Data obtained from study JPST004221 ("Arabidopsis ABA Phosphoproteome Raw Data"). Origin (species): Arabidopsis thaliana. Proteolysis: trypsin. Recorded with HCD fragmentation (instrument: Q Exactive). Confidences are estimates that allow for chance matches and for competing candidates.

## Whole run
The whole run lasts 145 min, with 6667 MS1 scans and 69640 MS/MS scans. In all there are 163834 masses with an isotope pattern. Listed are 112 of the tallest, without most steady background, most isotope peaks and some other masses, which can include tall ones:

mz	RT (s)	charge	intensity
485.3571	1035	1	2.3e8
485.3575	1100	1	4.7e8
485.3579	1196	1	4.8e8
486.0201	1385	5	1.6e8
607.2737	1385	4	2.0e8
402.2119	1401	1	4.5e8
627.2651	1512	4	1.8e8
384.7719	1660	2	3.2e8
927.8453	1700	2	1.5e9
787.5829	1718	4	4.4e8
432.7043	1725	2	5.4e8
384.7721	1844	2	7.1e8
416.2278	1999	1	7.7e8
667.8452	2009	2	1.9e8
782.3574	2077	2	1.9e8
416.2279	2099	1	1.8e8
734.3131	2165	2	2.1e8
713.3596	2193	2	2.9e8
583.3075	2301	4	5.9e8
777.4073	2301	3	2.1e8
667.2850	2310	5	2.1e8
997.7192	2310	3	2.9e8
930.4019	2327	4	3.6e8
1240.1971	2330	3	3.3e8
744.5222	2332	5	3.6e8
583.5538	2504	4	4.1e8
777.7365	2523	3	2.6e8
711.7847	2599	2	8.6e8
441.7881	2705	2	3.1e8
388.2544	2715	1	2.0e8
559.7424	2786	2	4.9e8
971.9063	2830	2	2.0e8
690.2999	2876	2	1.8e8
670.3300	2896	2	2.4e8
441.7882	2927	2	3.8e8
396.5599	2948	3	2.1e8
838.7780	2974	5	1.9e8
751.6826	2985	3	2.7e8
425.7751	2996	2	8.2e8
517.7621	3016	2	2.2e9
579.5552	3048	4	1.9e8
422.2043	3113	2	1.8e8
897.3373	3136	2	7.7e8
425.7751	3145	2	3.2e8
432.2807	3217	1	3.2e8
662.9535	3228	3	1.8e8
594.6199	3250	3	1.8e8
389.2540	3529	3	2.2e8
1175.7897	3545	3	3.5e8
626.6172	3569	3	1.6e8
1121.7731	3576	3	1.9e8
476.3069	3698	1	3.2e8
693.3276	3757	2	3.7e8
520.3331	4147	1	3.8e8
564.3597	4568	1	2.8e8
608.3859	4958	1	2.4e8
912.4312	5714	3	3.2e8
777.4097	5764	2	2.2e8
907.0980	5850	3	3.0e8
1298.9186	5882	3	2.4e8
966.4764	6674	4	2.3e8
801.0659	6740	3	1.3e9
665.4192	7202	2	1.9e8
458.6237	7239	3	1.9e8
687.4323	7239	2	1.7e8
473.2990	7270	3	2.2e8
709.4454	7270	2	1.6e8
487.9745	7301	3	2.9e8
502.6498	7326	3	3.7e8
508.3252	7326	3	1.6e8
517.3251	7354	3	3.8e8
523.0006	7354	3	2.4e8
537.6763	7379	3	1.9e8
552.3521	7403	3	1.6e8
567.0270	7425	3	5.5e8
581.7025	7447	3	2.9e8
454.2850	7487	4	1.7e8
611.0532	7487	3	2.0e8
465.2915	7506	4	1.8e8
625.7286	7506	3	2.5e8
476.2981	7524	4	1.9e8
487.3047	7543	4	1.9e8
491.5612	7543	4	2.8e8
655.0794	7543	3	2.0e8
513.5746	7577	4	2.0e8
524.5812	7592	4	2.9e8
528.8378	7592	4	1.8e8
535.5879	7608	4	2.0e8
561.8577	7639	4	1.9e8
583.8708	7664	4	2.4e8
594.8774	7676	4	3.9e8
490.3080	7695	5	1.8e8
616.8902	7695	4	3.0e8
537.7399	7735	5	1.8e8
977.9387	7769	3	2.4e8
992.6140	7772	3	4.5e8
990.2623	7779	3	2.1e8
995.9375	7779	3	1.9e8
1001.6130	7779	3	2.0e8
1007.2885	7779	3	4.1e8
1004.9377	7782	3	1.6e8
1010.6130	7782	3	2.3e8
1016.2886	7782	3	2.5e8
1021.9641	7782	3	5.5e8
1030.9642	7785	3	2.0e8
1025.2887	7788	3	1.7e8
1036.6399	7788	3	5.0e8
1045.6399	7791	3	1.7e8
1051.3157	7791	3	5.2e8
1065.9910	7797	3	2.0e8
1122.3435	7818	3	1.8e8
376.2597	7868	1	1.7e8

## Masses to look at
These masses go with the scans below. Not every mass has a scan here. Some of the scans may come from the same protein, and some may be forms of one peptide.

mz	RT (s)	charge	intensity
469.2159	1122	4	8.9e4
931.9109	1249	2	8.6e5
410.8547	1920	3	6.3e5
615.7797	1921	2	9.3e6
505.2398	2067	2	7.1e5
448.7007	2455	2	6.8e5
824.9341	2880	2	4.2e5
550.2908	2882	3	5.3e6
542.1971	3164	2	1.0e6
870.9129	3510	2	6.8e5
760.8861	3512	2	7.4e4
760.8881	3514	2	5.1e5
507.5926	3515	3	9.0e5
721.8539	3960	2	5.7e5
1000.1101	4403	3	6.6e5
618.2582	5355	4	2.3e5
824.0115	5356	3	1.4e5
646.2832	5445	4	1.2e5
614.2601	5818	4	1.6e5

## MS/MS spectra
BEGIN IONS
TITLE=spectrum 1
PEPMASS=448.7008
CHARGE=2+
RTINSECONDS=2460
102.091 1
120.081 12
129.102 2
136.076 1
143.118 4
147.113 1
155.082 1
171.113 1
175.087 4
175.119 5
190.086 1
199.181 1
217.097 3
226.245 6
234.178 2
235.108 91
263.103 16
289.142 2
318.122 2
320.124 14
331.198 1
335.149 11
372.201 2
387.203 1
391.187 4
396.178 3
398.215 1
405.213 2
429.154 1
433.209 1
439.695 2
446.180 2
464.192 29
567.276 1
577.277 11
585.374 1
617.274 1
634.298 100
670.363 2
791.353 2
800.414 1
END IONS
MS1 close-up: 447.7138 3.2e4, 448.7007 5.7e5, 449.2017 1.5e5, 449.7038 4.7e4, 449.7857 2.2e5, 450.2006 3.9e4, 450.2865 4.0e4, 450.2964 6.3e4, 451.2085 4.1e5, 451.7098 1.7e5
Peptide: DFGIEC[Carbamidomethyl]R
Est. probability: 0.99
Source protein: GDP-mannose 3,5-epimerase (At5g28840, Q93VR3)
Identified fragments: {"imm. F": 120.081, "int GI-CO": 143.118, "int GI": 171.113, "y1": 175.119, "a2": 235.108, "b2": 263.103, "y4++": 289.142, "y2-NH3": 318.122, "b3": 320.124, "y2": 335.149, "y6++": 391.187, "a4": 405.213, "b4": 433.209, "precursor-H2O++": 439.695, "y3-H2O": 446.180, "y3": 464.192, "y4": 577.277, "y5-NH3": 617.274, "y5": 634.298}

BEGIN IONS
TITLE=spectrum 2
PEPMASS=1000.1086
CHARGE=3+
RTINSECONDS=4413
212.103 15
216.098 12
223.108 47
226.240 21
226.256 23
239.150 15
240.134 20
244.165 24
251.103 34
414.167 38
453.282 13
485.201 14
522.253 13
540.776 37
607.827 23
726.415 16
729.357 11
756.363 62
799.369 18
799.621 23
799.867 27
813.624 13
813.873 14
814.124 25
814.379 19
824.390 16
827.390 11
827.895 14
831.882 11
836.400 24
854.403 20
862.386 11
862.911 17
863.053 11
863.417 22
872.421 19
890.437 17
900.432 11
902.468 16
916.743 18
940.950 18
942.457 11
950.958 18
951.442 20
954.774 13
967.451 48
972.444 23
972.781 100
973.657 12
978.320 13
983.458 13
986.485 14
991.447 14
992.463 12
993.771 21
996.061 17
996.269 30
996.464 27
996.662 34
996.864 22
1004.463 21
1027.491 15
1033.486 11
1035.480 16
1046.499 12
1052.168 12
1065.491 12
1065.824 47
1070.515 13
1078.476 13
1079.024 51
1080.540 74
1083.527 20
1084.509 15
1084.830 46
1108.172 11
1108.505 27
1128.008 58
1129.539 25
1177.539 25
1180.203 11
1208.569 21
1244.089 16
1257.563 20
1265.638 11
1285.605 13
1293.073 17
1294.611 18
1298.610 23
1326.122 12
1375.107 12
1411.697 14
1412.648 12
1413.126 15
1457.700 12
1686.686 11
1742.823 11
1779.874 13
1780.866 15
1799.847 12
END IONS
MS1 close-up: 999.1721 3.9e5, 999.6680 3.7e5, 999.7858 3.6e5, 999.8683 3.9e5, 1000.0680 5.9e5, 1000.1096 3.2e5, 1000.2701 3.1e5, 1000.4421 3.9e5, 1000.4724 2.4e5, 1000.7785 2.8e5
Peptide: SYYAC[Carbamidomethyl]VGESTHAYQS[Phospho]PSKDLSAINNR
Est. probability: 0.75
Alternatives: SYYAC[Carbamidomethyl]VGESTHAYQSPS[Phospho]KDLSAINNR (prob. 0.10)
Source protein: Retinoblastoma-related protein 1 (RBR1, Q9LKZ3)
Identified fragments, taking the likeliest candidate: {"a2": 223.108, "b2": 251.103, "b3": 414.167, "b4": 485.201, "y11++": 607.827, "y14-H2O++": 827.895, "y23+++": 862.386, "y15++": 872.421, "y8": 902.468, "y24+++": 916.743, "y16++": 940.950, "y17-H3PO4++": 942.457, "precursor-H3PO4+++": 967.451, "y17++": 991.447, "y20-H3PO4++": 1079.024, "y20++": 1128.008, "y21++": 1177.539, "y22-H3PO4++": 1208.569, "y23-H3PO4++": 1244.089, "y22++": 1257.563, "y23++": 1293.073, "b15-H3PO4": 1686.686}

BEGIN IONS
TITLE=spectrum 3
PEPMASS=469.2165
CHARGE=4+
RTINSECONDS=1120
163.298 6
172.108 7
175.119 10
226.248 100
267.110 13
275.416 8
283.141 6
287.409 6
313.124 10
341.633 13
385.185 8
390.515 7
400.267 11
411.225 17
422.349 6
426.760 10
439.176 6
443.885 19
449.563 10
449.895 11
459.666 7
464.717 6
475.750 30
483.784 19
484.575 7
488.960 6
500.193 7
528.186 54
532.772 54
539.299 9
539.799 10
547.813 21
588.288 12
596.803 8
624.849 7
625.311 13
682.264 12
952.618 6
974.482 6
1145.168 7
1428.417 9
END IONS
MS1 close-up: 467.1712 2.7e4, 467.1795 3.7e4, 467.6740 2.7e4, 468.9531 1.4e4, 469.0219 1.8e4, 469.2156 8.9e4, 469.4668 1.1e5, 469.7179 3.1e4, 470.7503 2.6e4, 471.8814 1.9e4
Peptide: HETC[Carbamidomethyl]PGQNGGIRS[Phospho]PKR
Est. probability: 0.99
Source protein: Retinoblastoma-related protein 1 (RBR1, Q9LKZ3)
Identified fragments: {"y1": 175.119, "b2": 267.110, "int PGQ": 283.141, "b5++": 313.124, "b6++": 341.633, "y3": 400.267, "y8-H3PO4++": 426.760, "y12+++": 449.563, "y12+++ 13C": 449.895, "precursor-H2O++++": 464.717, "y8++": 475.750, "y9-H3PO4++": 483.784, "a4": 500.193, "b4": 528.186, "y9++": 532.772, "y10-H3PO4++": 547.813, "y10-NH3++": 588.288, "y10++": 596.803, "y12-H3PO4++": 624.849, "y11++": 625.311, "b6": 682.264}

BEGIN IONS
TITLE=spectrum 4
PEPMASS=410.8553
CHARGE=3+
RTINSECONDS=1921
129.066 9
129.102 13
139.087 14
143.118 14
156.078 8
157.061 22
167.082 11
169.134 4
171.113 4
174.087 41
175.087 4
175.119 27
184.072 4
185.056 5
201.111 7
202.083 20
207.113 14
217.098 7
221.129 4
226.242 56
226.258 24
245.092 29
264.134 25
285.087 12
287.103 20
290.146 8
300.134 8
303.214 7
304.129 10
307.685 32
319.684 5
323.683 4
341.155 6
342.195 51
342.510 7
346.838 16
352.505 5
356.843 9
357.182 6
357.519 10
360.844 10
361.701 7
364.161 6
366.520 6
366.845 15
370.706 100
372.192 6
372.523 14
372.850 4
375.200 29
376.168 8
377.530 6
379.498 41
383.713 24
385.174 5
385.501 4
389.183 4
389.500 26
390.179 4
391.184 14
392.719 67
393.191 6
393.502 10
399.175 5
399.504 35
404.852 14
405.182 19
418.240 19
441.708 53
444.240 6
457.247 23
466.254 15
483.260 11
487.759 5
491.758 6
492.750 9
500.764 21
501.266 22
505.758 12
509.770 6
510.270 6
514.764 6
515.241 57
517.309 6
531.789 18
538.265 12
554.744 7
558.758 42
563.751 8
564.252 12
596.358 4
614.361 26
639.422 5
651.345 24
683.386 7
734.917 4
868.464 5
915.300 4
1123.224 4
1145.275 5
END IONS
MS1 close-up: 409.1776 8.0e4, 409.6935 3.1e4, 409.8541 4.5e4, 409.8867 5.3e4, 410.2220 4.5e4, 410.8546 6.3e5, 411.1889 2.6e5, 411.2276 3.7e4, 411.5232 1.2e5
Peptide: NSFTS[Phospho]PVKDR
Est. probability: 0.99
Source protein: Retinoblastoma-related protein 1 (RBR1, Q9LKZ3)
Identified fragments: {"a2": 174.087, "y1": 175.119, "b2-H2O": 184.072, "b2-NH3": 185.056, "y3-NH3++": 201.111, "b2": 202.083, "y2": 290.146, "y5++": 307.685, "y6-H3PO4++": 342.195, "y6++": 391.184, "y7-H3PO4++": 392.719, "precursor-H2O+++": 404.852, "precursor-NH3+++": 405.182, "y3": 418.240, "y7++": 441.708, "y8-H3PO4++": 466.254, "y9-H3PO4++": 509.770, "y9-H3PO4++ 13C": 510.270, "y8++": 515.241, "y4": 517.309, "y9++": 558.758, "y5": 614.361, "y6-H3PO4": 683.386}

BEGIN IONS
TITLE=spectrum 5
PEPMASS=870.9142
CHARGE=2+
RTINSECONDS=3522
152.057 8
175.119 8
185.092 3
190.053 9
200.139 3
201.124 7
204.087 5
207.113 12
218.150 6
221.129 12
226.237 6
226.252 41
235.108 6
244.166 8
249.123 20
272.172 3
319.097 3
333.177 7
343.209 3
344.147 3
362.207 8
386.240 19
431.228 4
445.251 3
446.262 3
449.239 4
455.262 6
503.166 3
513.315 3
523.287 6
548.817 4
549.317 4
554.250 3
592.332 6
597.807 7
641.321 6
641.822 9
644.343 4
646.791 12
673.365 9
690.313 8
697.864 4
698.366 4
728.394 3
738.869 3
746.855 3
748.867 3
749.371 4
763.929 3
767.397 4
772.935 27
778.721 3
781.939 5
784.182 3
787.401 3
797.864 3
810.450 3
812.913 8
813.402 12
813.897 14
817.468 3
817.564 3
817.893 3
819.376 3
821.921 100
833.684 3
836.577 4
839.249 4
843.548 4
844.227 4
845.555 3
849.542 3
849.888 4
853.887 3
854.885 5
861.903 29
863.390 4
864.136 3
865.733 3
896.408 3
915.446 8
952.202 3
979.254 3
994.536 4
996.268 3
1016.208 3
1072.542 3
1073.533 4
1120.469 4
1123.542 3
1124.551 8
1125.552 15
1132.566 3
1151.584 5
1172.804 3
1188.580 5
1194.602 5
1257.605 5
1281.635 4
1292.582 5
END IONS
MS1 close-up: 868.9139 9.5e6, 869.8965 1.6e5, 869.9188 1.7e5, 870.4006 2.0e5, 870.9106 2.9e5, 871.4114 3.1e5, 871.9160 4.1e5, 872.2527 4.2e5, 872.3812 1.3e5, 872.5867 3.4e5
Peptide: TFISPLS[Phospho]PHKS[Phospho]PAAK
Est. probability: 0.99
Source protein: Retinoblastoma-related protein 1 (RBR1, Q9LKZ3)
Identified fragments: {"int SP": 185.092, "y2-H2O": 200.139, "y2-NH3": 201.124, "y2": 218.150, "a2": 221.129, "b2": 249.123, "b3": 362.207, "y4": 386.240, "b4-H2O": 431.228, "b4": 449.239, "y5-H3PO4": 455.262, "y11-H3PO4++": 597.807, "y12-H3PO4++": 641.321, "y12-H3PO4++ 13C": 641.822, "y11++": 646.791, "y12++": 690.313, "y13-H3PO4++": 697.864, "y13-H3PO4++ 13C": 698.366, "b7-H3PO4": 728.394, "y13++": 746.855, "b14-H3PO4++": 748.867, "b14-H3PO4++ 13C": 749.371, "b14++": 797.864, "y8-H3PO4": 817.468, "precursor-H3PO4++": 821.921, "precursor-H2O++": 861.903, "y8": 915.446, "b10": 1188.580, "y11-H3PO4": 1194.602, "b11-H3PO4": 1257.605, "y12-H3PO4": 1281.635, "y11": 1292.582}

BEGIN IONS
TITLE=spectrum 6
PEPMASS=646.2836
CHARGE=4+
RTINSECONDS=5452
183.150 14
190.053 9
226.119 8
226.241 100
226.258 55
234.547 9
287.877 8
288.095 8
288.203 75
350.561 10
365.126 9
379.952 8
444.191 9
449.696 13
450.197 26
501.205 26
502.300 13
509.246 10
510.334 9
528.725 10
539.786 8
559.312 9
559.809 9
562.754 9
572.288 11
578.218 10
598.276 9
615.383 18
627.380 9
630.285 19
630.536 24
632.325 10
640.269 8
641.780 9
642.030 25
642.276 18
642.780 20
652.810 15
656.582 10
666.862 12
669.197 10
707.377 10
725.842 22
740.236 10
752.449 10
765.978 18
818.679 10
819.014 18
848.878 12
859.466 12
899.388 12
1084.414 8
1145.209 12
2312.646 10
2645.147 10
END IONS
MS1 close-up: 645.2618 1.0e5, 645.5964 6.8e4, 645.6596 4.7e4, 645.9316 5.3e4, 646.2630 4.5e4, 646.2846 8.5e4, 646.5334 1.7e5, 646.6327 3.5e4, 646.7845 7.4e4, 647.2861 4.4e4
Peptide: KNEHM[Oxidation]TEDMFC[Carbamidomethyl]DEFHLVDLR
Est. probability: 0.98
Source protein: GDP-mannose 3,5-epimerase (At5g28840, Q93VR3)
Identified fragments: {"b2-NH3": 226.119, "y2": 288.203, "b8++": 501.205, "y4": 502.300, "b4": 509.246, "y9++": 572.288, "y5": 615.383, "precursor-CH4SO++++": 630.285, "precursor-CH4SO++++ 13C": 630.536, "precursor-H2O++++": 641.780, "precursor-NH3++++": 642.030, "precursor-NH3++++ 13C": 642.276, "b15+++": 656.582, "y11++": 725.842, "y6": 752.449, "y19+++": 818.679, "y19+++ 13C": 819.014, "y13++": 848.878}

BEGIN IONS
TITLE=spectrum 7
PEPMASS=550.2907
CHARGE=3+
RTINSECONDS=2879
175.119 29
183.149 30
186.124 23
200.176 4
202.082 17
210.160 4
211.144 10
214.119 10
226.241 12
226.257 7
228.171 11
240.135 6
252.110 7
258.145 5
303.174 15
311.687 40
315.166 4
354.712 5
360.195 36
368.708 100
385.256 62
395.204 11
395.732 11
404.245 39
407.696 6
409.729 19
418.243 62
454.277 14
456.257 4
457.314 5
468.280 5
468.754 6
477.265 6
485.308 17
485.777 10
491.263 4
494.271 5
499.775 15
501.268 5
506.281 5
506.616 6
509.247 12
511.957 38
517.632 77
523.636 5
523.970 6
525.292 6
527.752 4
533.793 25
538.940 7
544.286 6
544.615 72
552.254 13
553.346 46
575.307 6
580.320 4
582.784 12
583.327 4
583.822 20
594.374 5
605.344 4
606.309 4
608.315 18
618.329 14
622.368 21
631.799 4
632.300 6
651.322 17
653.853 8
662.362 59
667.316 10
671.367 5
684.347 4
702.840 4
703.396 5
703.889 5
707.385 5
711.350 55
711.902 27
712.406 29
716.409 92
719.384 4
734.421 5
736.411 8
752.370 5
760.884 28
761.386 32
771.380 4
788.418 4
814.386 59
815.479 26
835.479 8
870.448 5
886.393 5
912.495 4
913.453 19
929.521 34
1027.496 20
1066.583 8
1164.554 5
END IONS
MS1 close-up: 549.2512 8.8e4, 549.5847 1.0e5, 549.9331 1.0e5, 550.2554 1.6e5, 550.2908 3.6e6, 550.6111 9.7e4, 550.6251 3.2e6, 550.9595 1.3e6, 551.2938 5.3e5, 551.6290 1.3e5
Peptide: KVSAVHNVYVS[Phospho]PLR
Est. probability: 0.99
Source protein: Retinoblastoma-related protein 1 (RBR1, Q9LKZ3)
Identified fragments: {"y1": 175.119, "int NV-CO": 186.124, "a2": 200.176, "b2-H2O": 210.160, "b2-NH3": 211.144, "int NV": 214.119, "b2": 228.171, "int VSA-H2O": 240.135, "int HN": 252.110, "int VSA": 258.145, "b6-NH3++": 303.174, "b6++": 311.687, "b7-NH3++": 360.195, "b7++": 368.708, "y3": 385.256, "int SAVH": 395.204, "y6++": 407.696, "b8-NH3++": 409.729, "b8++": 418.243, "y4-H3PO4": 454.277, "a5": 457.314, "b5-NH3": 468.280, "b5": 485.308, "b9-NH3++": 491.263, "b9++": 499.775, "precursor-H3PO4+++": 517.632, "y9-H3PO4++": 533.793, "precursor-H2O+++": 544.286, "precursor-NH3+++": 544.615, "y4": 552.254, "y5-H3PO4": 553.346, "y9++": 582.784, "y10-H3PO4++": 583.327, "b11-H3PO4++": 583.822, "a6": 594.374, "b6-NH3": 605.344, "b6": 622.368, "y5": 651.322, "y12-H3PO4++": 662.362, "y12-NH3++": 702.840, "y12++": 711.350, "y13-H3PO4++": 711.902, "y13-H3PO4++ 13C": 712.406, "y6-H3PO4": 716.409, "b7-NH3": 719.384, "b7": 736.411, "y13-NH3++": 752.370, "y13++": 760.884, "y13++ 13C": 761.386, "y6": 814.386, "y7-H3PO4": 815.479, "b8": 835.479, "y7": 913.453, "y8-H3PO4": 929.521, "y8": 1027.496, "y9-H3PO4": 1066.583, "y9": 1164.554}

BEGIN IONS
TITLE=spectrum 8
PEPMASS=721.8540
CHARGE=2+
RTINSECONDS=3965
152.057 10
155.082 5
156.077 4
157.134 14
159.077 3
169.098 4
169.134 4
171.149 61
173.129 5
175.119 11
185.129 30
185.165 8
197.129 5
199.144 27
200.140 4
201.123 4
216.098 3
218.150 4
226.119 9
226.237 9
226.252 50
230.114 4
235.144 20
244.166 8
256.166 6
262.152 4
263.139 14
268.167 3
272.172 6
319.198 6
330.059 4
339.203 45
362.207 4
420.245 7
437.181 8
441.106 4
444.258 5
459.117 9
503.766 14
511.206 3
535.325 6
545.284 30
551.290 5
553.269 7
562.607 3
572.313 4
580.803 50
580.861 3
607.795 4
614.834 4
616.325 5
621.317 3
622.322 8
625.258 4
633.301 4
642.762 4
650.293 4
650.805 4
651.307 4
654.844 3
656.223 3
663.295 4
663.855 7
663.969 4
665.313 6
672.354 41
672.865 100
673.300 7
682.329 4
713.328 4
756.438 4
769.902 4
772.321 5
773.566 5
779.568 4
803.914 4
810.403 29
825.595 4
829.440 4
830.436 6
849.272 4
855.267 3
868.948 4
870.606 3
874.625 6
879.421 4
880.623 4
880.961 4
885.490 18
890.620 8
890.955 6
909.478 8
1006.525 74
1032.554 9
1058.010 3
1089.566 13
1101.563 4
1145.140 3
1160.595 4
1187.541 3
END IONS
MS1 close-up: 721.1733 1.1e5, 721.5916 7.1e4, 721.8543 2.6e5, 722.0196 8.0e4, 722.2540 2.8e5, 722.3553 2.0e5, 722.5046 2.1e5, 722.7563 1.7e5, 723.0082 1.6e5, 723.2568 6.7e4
Peptide: LAAT[Phospho]PVSTAMTTAK
Est. probability: 0.99
Source protein: Retinoblastoma-related protein 1 (RBR1, Q9LKZ3)
Identified fragments: {"a2": 157.134, "int PV-CO": 169.134, "b2": 185.129, "int PV": 197.129, "y2-H2O": 200.140, "y2-NH3": 201.123, "y2": 218.150, "b3": 256.166, "y3": 319.198, "b4-H3PO4": 339.203, "y4": 420.245, "b4": 437.181, "y10++": 503.766, "b6-H3PO4": 535.325, "y11-H3PO4++": 545.284, "y5": 551.290, "y12-H3PO4++": 580.803, "y13-H3PO4++": 616.325, "y6": 622.322, "b6": 633.301, "y13++": 665.313, "precursor-H3PO4++": 672.865, "y8": 810.403, "y9": 909.478, "y10": 1006.525, "y11-H3PO4": 1089.566, "y12-H3PO4": 1160.595, "y11": 1187.541}

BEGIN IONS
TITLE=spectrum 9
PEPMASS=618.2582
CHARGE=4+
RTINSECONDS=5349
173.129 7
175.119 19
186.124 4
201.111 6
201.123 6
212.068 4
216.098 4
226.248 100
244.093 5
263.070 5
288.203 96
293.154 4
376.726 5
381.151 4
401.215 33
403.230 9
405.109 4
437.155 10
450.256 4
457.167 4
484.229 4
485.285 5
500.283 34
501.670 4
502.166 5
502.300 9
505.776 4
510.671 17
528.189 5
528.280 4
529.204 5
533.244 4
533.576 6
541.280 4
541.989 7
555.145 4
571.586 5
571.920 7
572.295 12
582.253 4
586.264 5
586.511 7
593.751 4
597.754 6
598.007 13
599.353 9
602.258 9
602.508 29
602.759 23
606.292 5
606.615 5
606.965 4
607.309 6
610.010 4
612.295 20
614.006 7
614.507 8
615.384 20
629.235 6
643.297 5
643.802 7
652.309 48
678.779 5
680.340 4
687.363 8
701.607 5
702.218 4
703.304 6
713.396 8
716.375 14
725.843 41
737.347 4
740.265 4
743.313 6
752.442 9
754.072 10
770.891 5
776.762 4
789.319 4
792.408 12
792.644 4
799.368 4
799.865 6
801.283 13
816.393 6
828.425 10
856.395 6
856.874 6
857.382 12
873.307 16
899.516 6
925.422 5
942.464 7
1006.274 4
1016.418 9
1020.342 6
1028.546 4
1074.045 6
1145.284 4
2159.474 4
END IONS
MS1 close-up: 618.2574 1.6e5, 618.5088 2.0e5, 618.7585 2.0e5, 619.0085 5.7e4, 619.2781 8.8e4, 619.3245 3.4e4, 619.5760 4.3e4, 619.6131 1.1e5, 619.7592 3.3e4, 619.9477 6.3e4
Relative to scan 6, the neutral mass is about 112.10 Da lighter. Recurring here: that scan's y2, y4, y5, y6, y9++ and y11++.
Peptide: NEHM[Oxidation]TEDM[Oxidation]FC[Carbamidomethyl]DEFHLVDLR
Est. probability: 0.99
Source protein: GDP-mannose 3,5-epimerase (At5g28840, Q93VR3)
Identified fragments: {"y1": 175.119, "a2": 216.098, "b2": 244.093, "int DM[Oxidation]": 263.070, "y2": 288.203, "y6++": 376.726, "b3": 381.151, "y3": 403.230, "int C[Carbamidomethyl]DE": 405.109, "b7++": 437.155, "y7++": 450.256, "y11+++": 484.229, "b8-H2O++": 501.670, "b8-NH3++": 502.166, "y4": 502.300, "y8-H2O++": 505.776, "b8++": 510.671, "b4": 528.189, "int DEFH": 529.204, "y12+++": 533.244, "y12+++ 13C": 533.576, "y13+++": 571.586, "y13+++ 13C": 571.920, "y9++": 572.295, "precursor-CH4SO++++": 602.258, "precursor-NH3++++": 614.006, "y5": 615.384, "b5": 629.235, "y10-H2O++": 643.297, "y10-NH3++": 643.802, "y10++": 652.309, "y11++": 725.843, "b6-H2O": 740.265, "y6": 752.442, "y12++": 799.368, "y12++ 13C": 799.865, "y13++": 856.874, "y13++ 13C": 857.382, "b7": 873.307, "y7": 899.516, "b8": 1020.342, "y8": 1028.546}

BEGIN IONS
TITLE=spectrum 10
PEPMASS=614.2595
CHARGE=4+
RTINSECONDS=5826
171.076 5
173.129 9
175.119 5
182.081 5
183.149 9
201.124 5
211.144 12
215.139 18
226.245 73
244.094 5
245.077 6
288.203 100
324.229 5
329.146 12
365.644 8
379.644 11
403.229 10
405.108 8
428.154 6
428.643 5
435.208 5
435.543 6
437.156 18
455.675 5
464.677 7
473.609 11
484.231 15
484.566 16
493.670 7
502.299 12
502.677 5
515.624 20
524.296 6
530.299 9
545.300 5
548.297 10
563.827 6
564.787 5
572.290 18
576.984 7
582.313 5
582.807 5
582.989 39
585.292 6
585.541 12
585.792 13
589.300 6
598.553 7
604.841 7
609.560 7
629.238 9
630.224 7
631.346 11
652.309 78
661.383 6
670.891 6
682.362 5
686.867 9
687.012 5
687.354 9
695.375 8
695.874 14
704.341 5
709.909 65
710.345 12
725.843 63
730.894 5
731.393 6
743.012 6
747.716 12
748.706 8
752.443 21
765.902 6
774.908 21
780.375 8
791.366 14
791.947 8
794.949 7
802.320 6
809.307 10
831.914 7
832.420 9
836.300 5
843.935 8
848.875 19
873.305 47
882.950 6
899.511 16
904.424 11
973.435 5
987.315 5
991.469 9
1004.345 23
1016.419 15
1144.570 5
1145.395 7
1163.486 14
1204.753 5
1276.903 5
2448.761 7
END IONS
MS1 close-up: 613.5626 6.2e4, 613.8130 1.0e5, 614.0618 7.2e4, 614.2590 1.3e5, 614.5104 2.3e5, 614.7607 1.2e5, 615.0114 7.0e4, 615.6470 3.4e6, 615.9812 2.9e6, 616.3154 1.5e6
Against scan 9, the neutral mass is about 15.99 Da lighter. Recurring here: that scan's y3, y4, y6, y7, y9++, y10++, y11++ and y11+++. Moved by the same mass, divided by the ion's charge: that scan's b8 to 1004.345, b8++ to 502.677, y12++ to 791.366, y13++ to 848.875.
Peptide: NEHM[Oxidation]TEDMFC[Carbamidomethyl]DEFHLVDLR
Est. probability: 0.99
Source protein: GDP-mannose 3,5-epimerase (At5g28840, Q93VR3)
Identified fragments: {"y1": 175.119, "b2": 244.094, "y2": 288.203, "b6++": 379.644, "y3": 403.229, "int C[Carbamidomethyl]DE": 405.108, "b7-H2O++": 428.154, "b7-NH3++": 428.643, "y10+++": 435.208, "y10+++ 13C": 435.543, "b7++": 437.156, "y11+++": 484.231, "y11+++ 13C": 484.566, "b8-H2O++": 493.670, "y4": 502.299, "b8++": 502.677, "y9++": 572.290, "b5": 629.238, "y10++": 652.309, "y11++": 725.843, "y6": 752.443, "y12++": 791.366, "b7-CH4SO": 809.307, "y13++": 848.875, "b7": 873.305, "y7": 899.511, "b8-NH3": 987.315, "b8": 1004.345}

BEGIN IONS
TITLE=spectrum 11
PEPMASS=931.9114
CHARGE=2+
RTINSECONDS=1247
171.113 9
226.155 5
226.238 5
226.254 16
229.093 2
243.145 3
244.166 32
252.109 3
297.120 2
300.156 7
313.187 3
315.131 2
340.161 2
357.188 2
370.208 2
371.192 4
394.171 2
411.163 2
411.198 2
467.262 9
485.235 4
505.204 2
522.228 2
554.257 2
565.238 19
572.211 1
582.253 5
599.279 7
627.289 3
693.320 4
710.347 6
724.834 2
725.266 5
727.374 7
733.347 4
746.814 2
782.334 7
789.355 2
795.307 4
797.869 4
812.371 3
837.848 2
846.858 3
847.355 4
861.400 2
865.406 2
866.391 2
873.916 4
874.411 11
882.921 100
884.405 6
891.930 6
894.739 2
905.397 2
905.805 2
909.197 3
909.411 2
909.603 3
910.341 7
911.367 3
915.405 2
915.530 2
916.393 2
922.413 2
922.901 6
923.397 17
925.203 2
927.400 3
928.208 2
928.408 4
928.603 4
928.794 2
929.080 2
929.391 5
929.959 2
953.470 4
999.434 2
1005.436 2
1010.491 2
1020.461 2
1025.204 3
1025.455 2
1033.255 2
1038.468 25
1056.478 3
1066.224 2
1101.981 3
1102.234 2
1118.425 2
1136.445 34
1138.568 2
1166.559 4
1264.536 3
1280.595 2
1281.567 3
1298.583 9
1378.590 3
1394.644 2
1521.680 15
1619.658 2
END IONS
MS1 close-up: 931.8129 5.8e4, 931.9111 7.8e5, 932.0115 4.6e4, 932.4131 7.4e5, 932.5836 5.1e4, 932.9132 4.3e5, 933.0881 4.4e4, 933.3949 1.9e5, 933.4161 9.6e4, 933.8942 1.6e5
Peptide: AVEANNKPEGQC[Carbamidomethyl]PGS[Phospho]PK
Est. probability: 0.99
Source protein: Retinoblastoma-related protein 1 (RBR1, Q9LKZ3)
Identified fragments: {"b2": 171.113, "y2-H2O": 226.155, "int NN": 229.093, "int NK": 243.145, "y2": 244.166, "int EAN-H2O": 297.120, "b3": 300.156, "y3-H3PO4": 313.187, "int EAN": 315.131, "int NNK": 357.188, "y4-H3PO4": 370.208, "b4": 371.192, "y3": 411.163, "y5-H3PO4": 467.262, "b5": 485.235, "y5": 565.238, "int PEGQC[Carbamidomethyl]": 572.211, "b6-NH3": 582.253, "b6": 599.279, "y6-H3PO4": 627.289, "b7-NH3": 710.347, "y6": 725.266, "b7": 727.374, "y14-H3PO4++": 733.347, "y13++": 746.814, "y14++": 782.334, "y15-H3PO4++": 797.869, "y8-H3PO4": 812.371, "y15-H2O++": 837.848, "y15++": 846.858, "y15++ 13C": 847.355, "precursor-H3PO4++": 882.921, "y8": 910.341, "precursor-H2O++": 922.901, "precursor-NH3++": 923.397, "b9": 953.470, "b10": 1010.491, "y10-H3PO4": 1038.468, "y10-H2O": 1118.425, "y10": 1136.445, "y11-H3PO4": 1166.559, "y11": 1264.536, "y12-H3PO4": 1280.595, "b12-NH3": 1281.567, "b12": 1298.583, "y12": 1378.590, "y13-H3PO4": 1394.644, "b15-H3PO4": 1521.680, "b15": 1619.658}

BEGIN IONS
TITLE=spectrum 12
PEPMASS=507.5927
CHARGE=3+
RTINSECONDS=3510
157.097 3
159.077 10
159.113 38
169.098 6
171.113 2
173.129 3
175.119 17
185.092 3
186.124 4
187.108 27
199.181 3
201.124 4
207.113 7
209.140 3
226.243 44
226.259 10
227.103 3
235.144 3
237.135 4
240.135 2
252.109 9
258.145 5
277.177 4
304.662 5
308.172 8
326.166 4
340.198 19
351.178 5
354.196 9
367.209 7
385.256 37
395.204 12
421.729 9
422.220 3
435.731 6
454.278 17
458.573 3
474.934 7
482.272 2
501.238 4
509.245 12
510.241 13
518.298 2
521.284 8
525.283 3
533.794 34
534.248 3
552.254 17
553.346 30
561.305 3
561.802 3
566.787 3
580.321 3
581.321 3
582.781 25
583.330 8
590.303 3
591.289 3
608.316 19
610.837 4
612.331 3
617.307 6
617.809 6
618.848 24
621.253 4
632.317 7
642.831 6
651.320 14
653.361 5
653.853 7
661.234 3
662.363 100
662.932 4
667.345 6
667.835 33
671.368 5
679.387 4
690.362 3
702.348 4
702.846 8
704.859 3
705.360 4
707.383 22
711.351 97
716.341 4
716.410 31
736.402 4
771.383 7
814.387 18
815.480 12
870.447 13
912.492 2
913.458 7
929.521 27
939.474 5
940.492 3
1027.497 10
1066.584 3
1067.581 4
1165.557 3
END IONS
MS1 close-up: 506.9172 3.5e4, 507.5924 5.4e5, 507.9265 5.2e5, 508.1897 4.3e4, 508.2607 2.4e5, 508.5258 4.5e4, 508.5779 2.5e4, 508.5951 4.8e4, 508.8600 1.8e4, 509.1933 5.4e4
Relative to scan 7, the neutral mass is about 128.09 Da lighter. Recurring here: scan 7's y3, y4, y5, y6, y7, y8, y9++ and y12++. Shifted by that mass, divided by the ion's charge: that scan's b7 to 608.316 (b6 here), b7++ to 304.662 (b6++ here), b8 to 707.383 (b7 here), b8++ to 354.196 (b7++ here), b9++ to 435.731 (b8++ here).
Peptide: VSAVHNVYVS[Phospho]PLR
Est. probability: 0.99
Source protein: Retinoblastoma-related protein 1 (RBR1, Q9LKZ3)
Identified fragments: {"int SA": 159.077, "a2": 159.113, "b2-H2O": 169.098, "int AV": 171.113, "y1": 175.119, "b2": 187.108, "int VH-CO": 209.140, "int VH": 237.135, "b3-H2O": 240.135, "int HN": 252.109, "b3": 258.145, "y5-H3PO4++": 277.177, "b6++": 304.662, "int AVH": 308.172, "y5++": 326.166, "int VHN": 351.178, "b7++": 354.196, "y3": 385.256, "int SAVH": 395.204, "b8++": 435.731, "y4-H3PO4": 454.278, "precursor-H3PO4+++": 474.934, "y9-H3PO4++": 533.794, "y4-H2O": 534.248, "y4": 552.254, "y5-H3PO4": 553.346, "a6": 580.321, "y9++": 582.781, "y10-H3PO4++": 583.330, "b6-H2O": 590.303, "b6-NH3": 591.289, "b6": 608.316, "y11-H3PO4++": 618.848, "y10++": 632.317, "y5": 651.320, "y12-H3PO4++": 662.363, "y11++": 667.835, "a7": 679.387, "b7-NH3": 690.362, "y12-H2O++": 702.348, "b7": 707.383, "y12++": 711.351, "y6-H3PO4": 716.410, "y6": 814.387, "y7-H3PO4": 815.480, "b8": 870.447, "y7": 913.458, "y8-H3PO4": 929.521, "y8": 1027.497, "y9-H3PO4": 1066.584}

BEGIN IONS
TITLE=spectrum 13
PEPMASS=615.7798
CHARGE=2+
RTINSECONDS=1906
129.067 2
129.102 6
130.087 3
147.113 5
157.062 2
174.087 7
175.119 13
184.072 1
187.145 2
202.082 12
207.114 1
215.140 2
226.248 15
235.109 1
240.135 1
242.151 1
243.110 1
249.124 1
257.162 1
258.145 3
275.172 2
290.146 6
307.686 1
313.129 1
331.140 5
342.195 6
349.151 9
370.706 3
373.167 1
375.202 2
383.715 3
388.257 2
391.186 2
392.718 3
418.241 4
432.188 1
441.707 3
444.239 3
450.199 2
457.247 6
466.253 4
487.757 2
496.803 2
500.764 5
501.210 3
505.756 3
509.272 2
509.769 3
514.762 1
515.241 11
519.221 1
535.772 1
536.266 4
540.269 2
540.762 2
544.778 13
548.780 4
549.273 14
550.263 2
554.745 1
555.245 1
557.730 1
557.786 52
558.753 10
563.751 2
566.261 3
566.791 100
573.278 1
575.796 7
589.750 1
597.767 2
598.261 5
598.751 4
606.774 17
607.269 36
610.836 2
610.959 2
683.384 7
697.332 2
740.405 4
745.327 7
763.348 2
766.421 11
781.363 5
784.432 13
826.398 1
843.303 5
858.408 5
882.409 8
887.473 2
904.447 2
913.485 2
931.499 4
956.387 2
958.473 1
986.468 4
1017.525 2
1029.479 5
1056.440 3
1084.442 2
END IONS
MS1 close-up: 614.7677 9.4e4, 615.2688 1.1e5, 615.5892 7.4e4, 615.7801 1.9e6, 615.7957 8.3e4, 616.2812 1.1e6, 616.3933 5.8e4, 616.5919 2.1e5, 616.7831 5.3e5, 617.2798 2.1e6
Same neutral mass as scan 4, in a different charge state and at about the same time. Recurring here: scan 4's y1, y2, y3, y5++, y6++, y7++, y8++ and y9++.
Peptide: NSFTS[Phospho]PVKDR
Est. probability: 0.99
Source protein: Retinoblastoma-related protein 1 (RBR1, Q9LKZ3)
Identified fragments: {"a2": 174.087, "y1": 175.119, "b2-H2O": 184.072, "b2": 202.082, "int SF-CO": 207.114, "int SF": 235.109, "int FT": 249.124, "y2": 290.146, "y5++": 307.686, "b3-H2O": 331.140, "y6-H3PO4++": 342.195, "b3": 349.151, "y6++": 391.186, "y7-H3PO4++": 392.718, "y3": 418.241, "b4-H2O": 432.188, "y7++": 441.707, "b4": 450.199, "y8-H3PO4++": 466.253, "y9-H3PO4++": 509.769, "y8++": 515.241, "b5-H3PO4": 519.221, "y9++": 558.753, "precursor-H3PO4++": 566.791, "precursor-H2O++": 606.774, "precursor-NH3++": 607.269, "y6-H3PO4": 683.384, "y6-H2O": 763.348, "y6": 781.363, "y7-H3PO4": 784.432, "y7": 882.409, "y8-H3PO4": 931.499, "y8": 1029.479, "b9": 1056.440}

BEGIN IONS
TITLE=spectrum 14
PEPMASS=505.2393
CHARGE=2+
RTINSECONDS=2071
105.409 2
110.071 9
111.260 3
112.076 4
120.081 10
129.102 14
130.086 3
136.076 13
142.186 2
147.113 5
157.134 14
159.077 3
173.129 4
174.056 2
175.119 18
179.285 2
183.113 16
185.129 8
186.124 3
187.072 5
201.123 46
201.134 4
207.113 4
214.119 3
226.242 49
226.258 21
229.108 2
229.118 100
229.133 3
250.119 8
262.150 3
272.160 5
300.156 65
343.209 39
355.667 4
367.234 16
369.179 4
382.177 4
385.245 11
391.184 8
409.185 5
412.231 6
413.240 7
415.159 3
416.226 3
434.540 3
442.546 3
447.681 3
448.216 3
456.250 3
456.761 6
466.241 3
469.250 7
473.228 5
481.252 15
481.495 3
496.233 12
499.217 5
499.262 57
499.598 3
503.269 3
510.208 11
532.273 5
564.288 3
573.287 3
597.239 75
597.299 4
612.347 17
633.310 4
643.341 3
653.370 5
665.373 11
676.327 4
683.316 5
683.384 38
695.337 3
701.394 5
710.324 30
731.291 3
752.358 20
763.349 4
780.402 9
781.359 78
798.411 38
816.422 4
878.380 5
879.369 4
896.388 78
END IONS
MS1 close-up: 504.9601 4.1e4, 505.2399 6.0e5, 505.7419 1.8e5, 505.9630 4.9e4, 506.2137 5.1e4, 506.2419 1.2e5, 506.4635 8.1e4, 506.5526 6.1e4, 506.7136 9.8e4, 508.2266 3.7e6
Peptide: IDALSS[Phospho]PAR
Est. probability: 0.99
Source protein: Retinoblastoma-related protein 1 (RBR1, Q9LKZ3)
Identified fragments: {"int AL-CO": 157.134, "int DA-CO": 159.077, "y1": 175.119, "int AL": 185.129, "int DA": 187.072, "a2": 201.123, "b2": 229.118, "a3": 272.160, "b3": 300.156, "y3": 343.209, "y6++": 355.667, "y7-H2O++": 382.177, "a4": 385.245, "y7++": 391.184, "y4-H3PO4": 412.231, "b4": 413.240, "precursor-H3PO4++": 456.250, "precursor-H2O++": 496.233, "y5-H3PO4": 499.262, "y4": 510.208, "y5": 597.239, "y6-H3PO4": 612.347, "y7-H3PO4": 683.384, "y6": 710.324, "y7-H2O": 763.349, "y7": 781.359, "y8-H3PO4": 798.411, "y8-H2O": 878.380, "y8-NH3": 879.369, "y8": 896.388}

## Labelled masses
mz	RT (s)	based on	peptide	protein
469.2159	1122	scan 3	HETC[Carbamidomethyl]PGQNGGIRS[Phospho]PKR	RBR1
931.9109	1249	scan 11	AVEANNKPEGQC[Carbamidomethyl]PGS[Phospho]PK	RBR1
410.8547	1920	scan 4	NSFTS[Phospho]PVKDR	RBR1
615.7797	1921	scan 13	NSFTS[Phospho]PVKDR	RBR1
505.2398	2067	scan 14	IDALSS[Phospho]PAR	RBR1
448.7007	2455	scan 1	DFGIEC[Carbamidomethyl]R	At5g28840
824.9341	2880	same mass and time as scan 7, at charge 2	KVSAVHNVYVS[Phospho]PLR	RBR1
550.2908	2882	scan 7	KVSAVHNVYVS[Phospho]PLR	RBR1
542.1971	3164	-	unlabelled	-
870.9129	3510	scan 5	TFISPLS[Phospho]PHKS[Phospho]PAAK	RBR1
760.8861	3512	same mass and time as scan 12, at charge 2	VSAVHNVYVS[Phospho]PLR	RBR1
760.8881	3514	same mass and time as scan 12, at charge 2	VSAVHNVYVS[Phospho]PLR	RBR1
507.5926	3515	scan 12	VSAVHNVYVS[Phospho]PLR	RBR1
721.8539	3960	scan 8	LAAT[Phospho]PVSTAMTTAK	RBR1
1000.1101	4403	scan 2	SYYAC[Carbamidomethyl]VGESTHAYQS[Phospho]PSKDLSAINNR (site uncertain)	RBR1
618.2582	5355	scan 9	NEHM[Oxidation]TEDM[Oxidation]FC[Carbamidomethyl]DEFHLVDLR	At5g28840
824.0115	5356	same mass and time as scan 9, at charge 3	NEHM[Oxidation]TEDM[Oxidation]FC[Carbamidomethyl]DEFHLVDLR	At5g28840
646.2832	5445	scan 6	KNEHM[Oxidation]TEDMFC[Carbamidomethyl]DEFHLVDLR	At5g28840
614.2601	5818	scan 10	NEHM[Oxidation]TEDMFC[Carbamidomethyl]DEFHLVDLR	At5g28840

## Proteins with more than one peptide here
- Scans 1, 6, 9 and 10: 3 peptides of GDP-mannose 3,5-epimerase (At5g28840, Q93VR3). These scans cover residues 61-80 and 191-197 of its 377 residues.
- Scans 2, 3, 4, 5, 7, 8, 11, 12, 13 and 14: 9 peptides of Retinoblastoma-related protein 1 (RBR1, Q9LKZ3). These scans cover residues 370-393, 403-416, 653-668, 681-690, 871-887, 901-914 and 928-953 of its 1013 residues.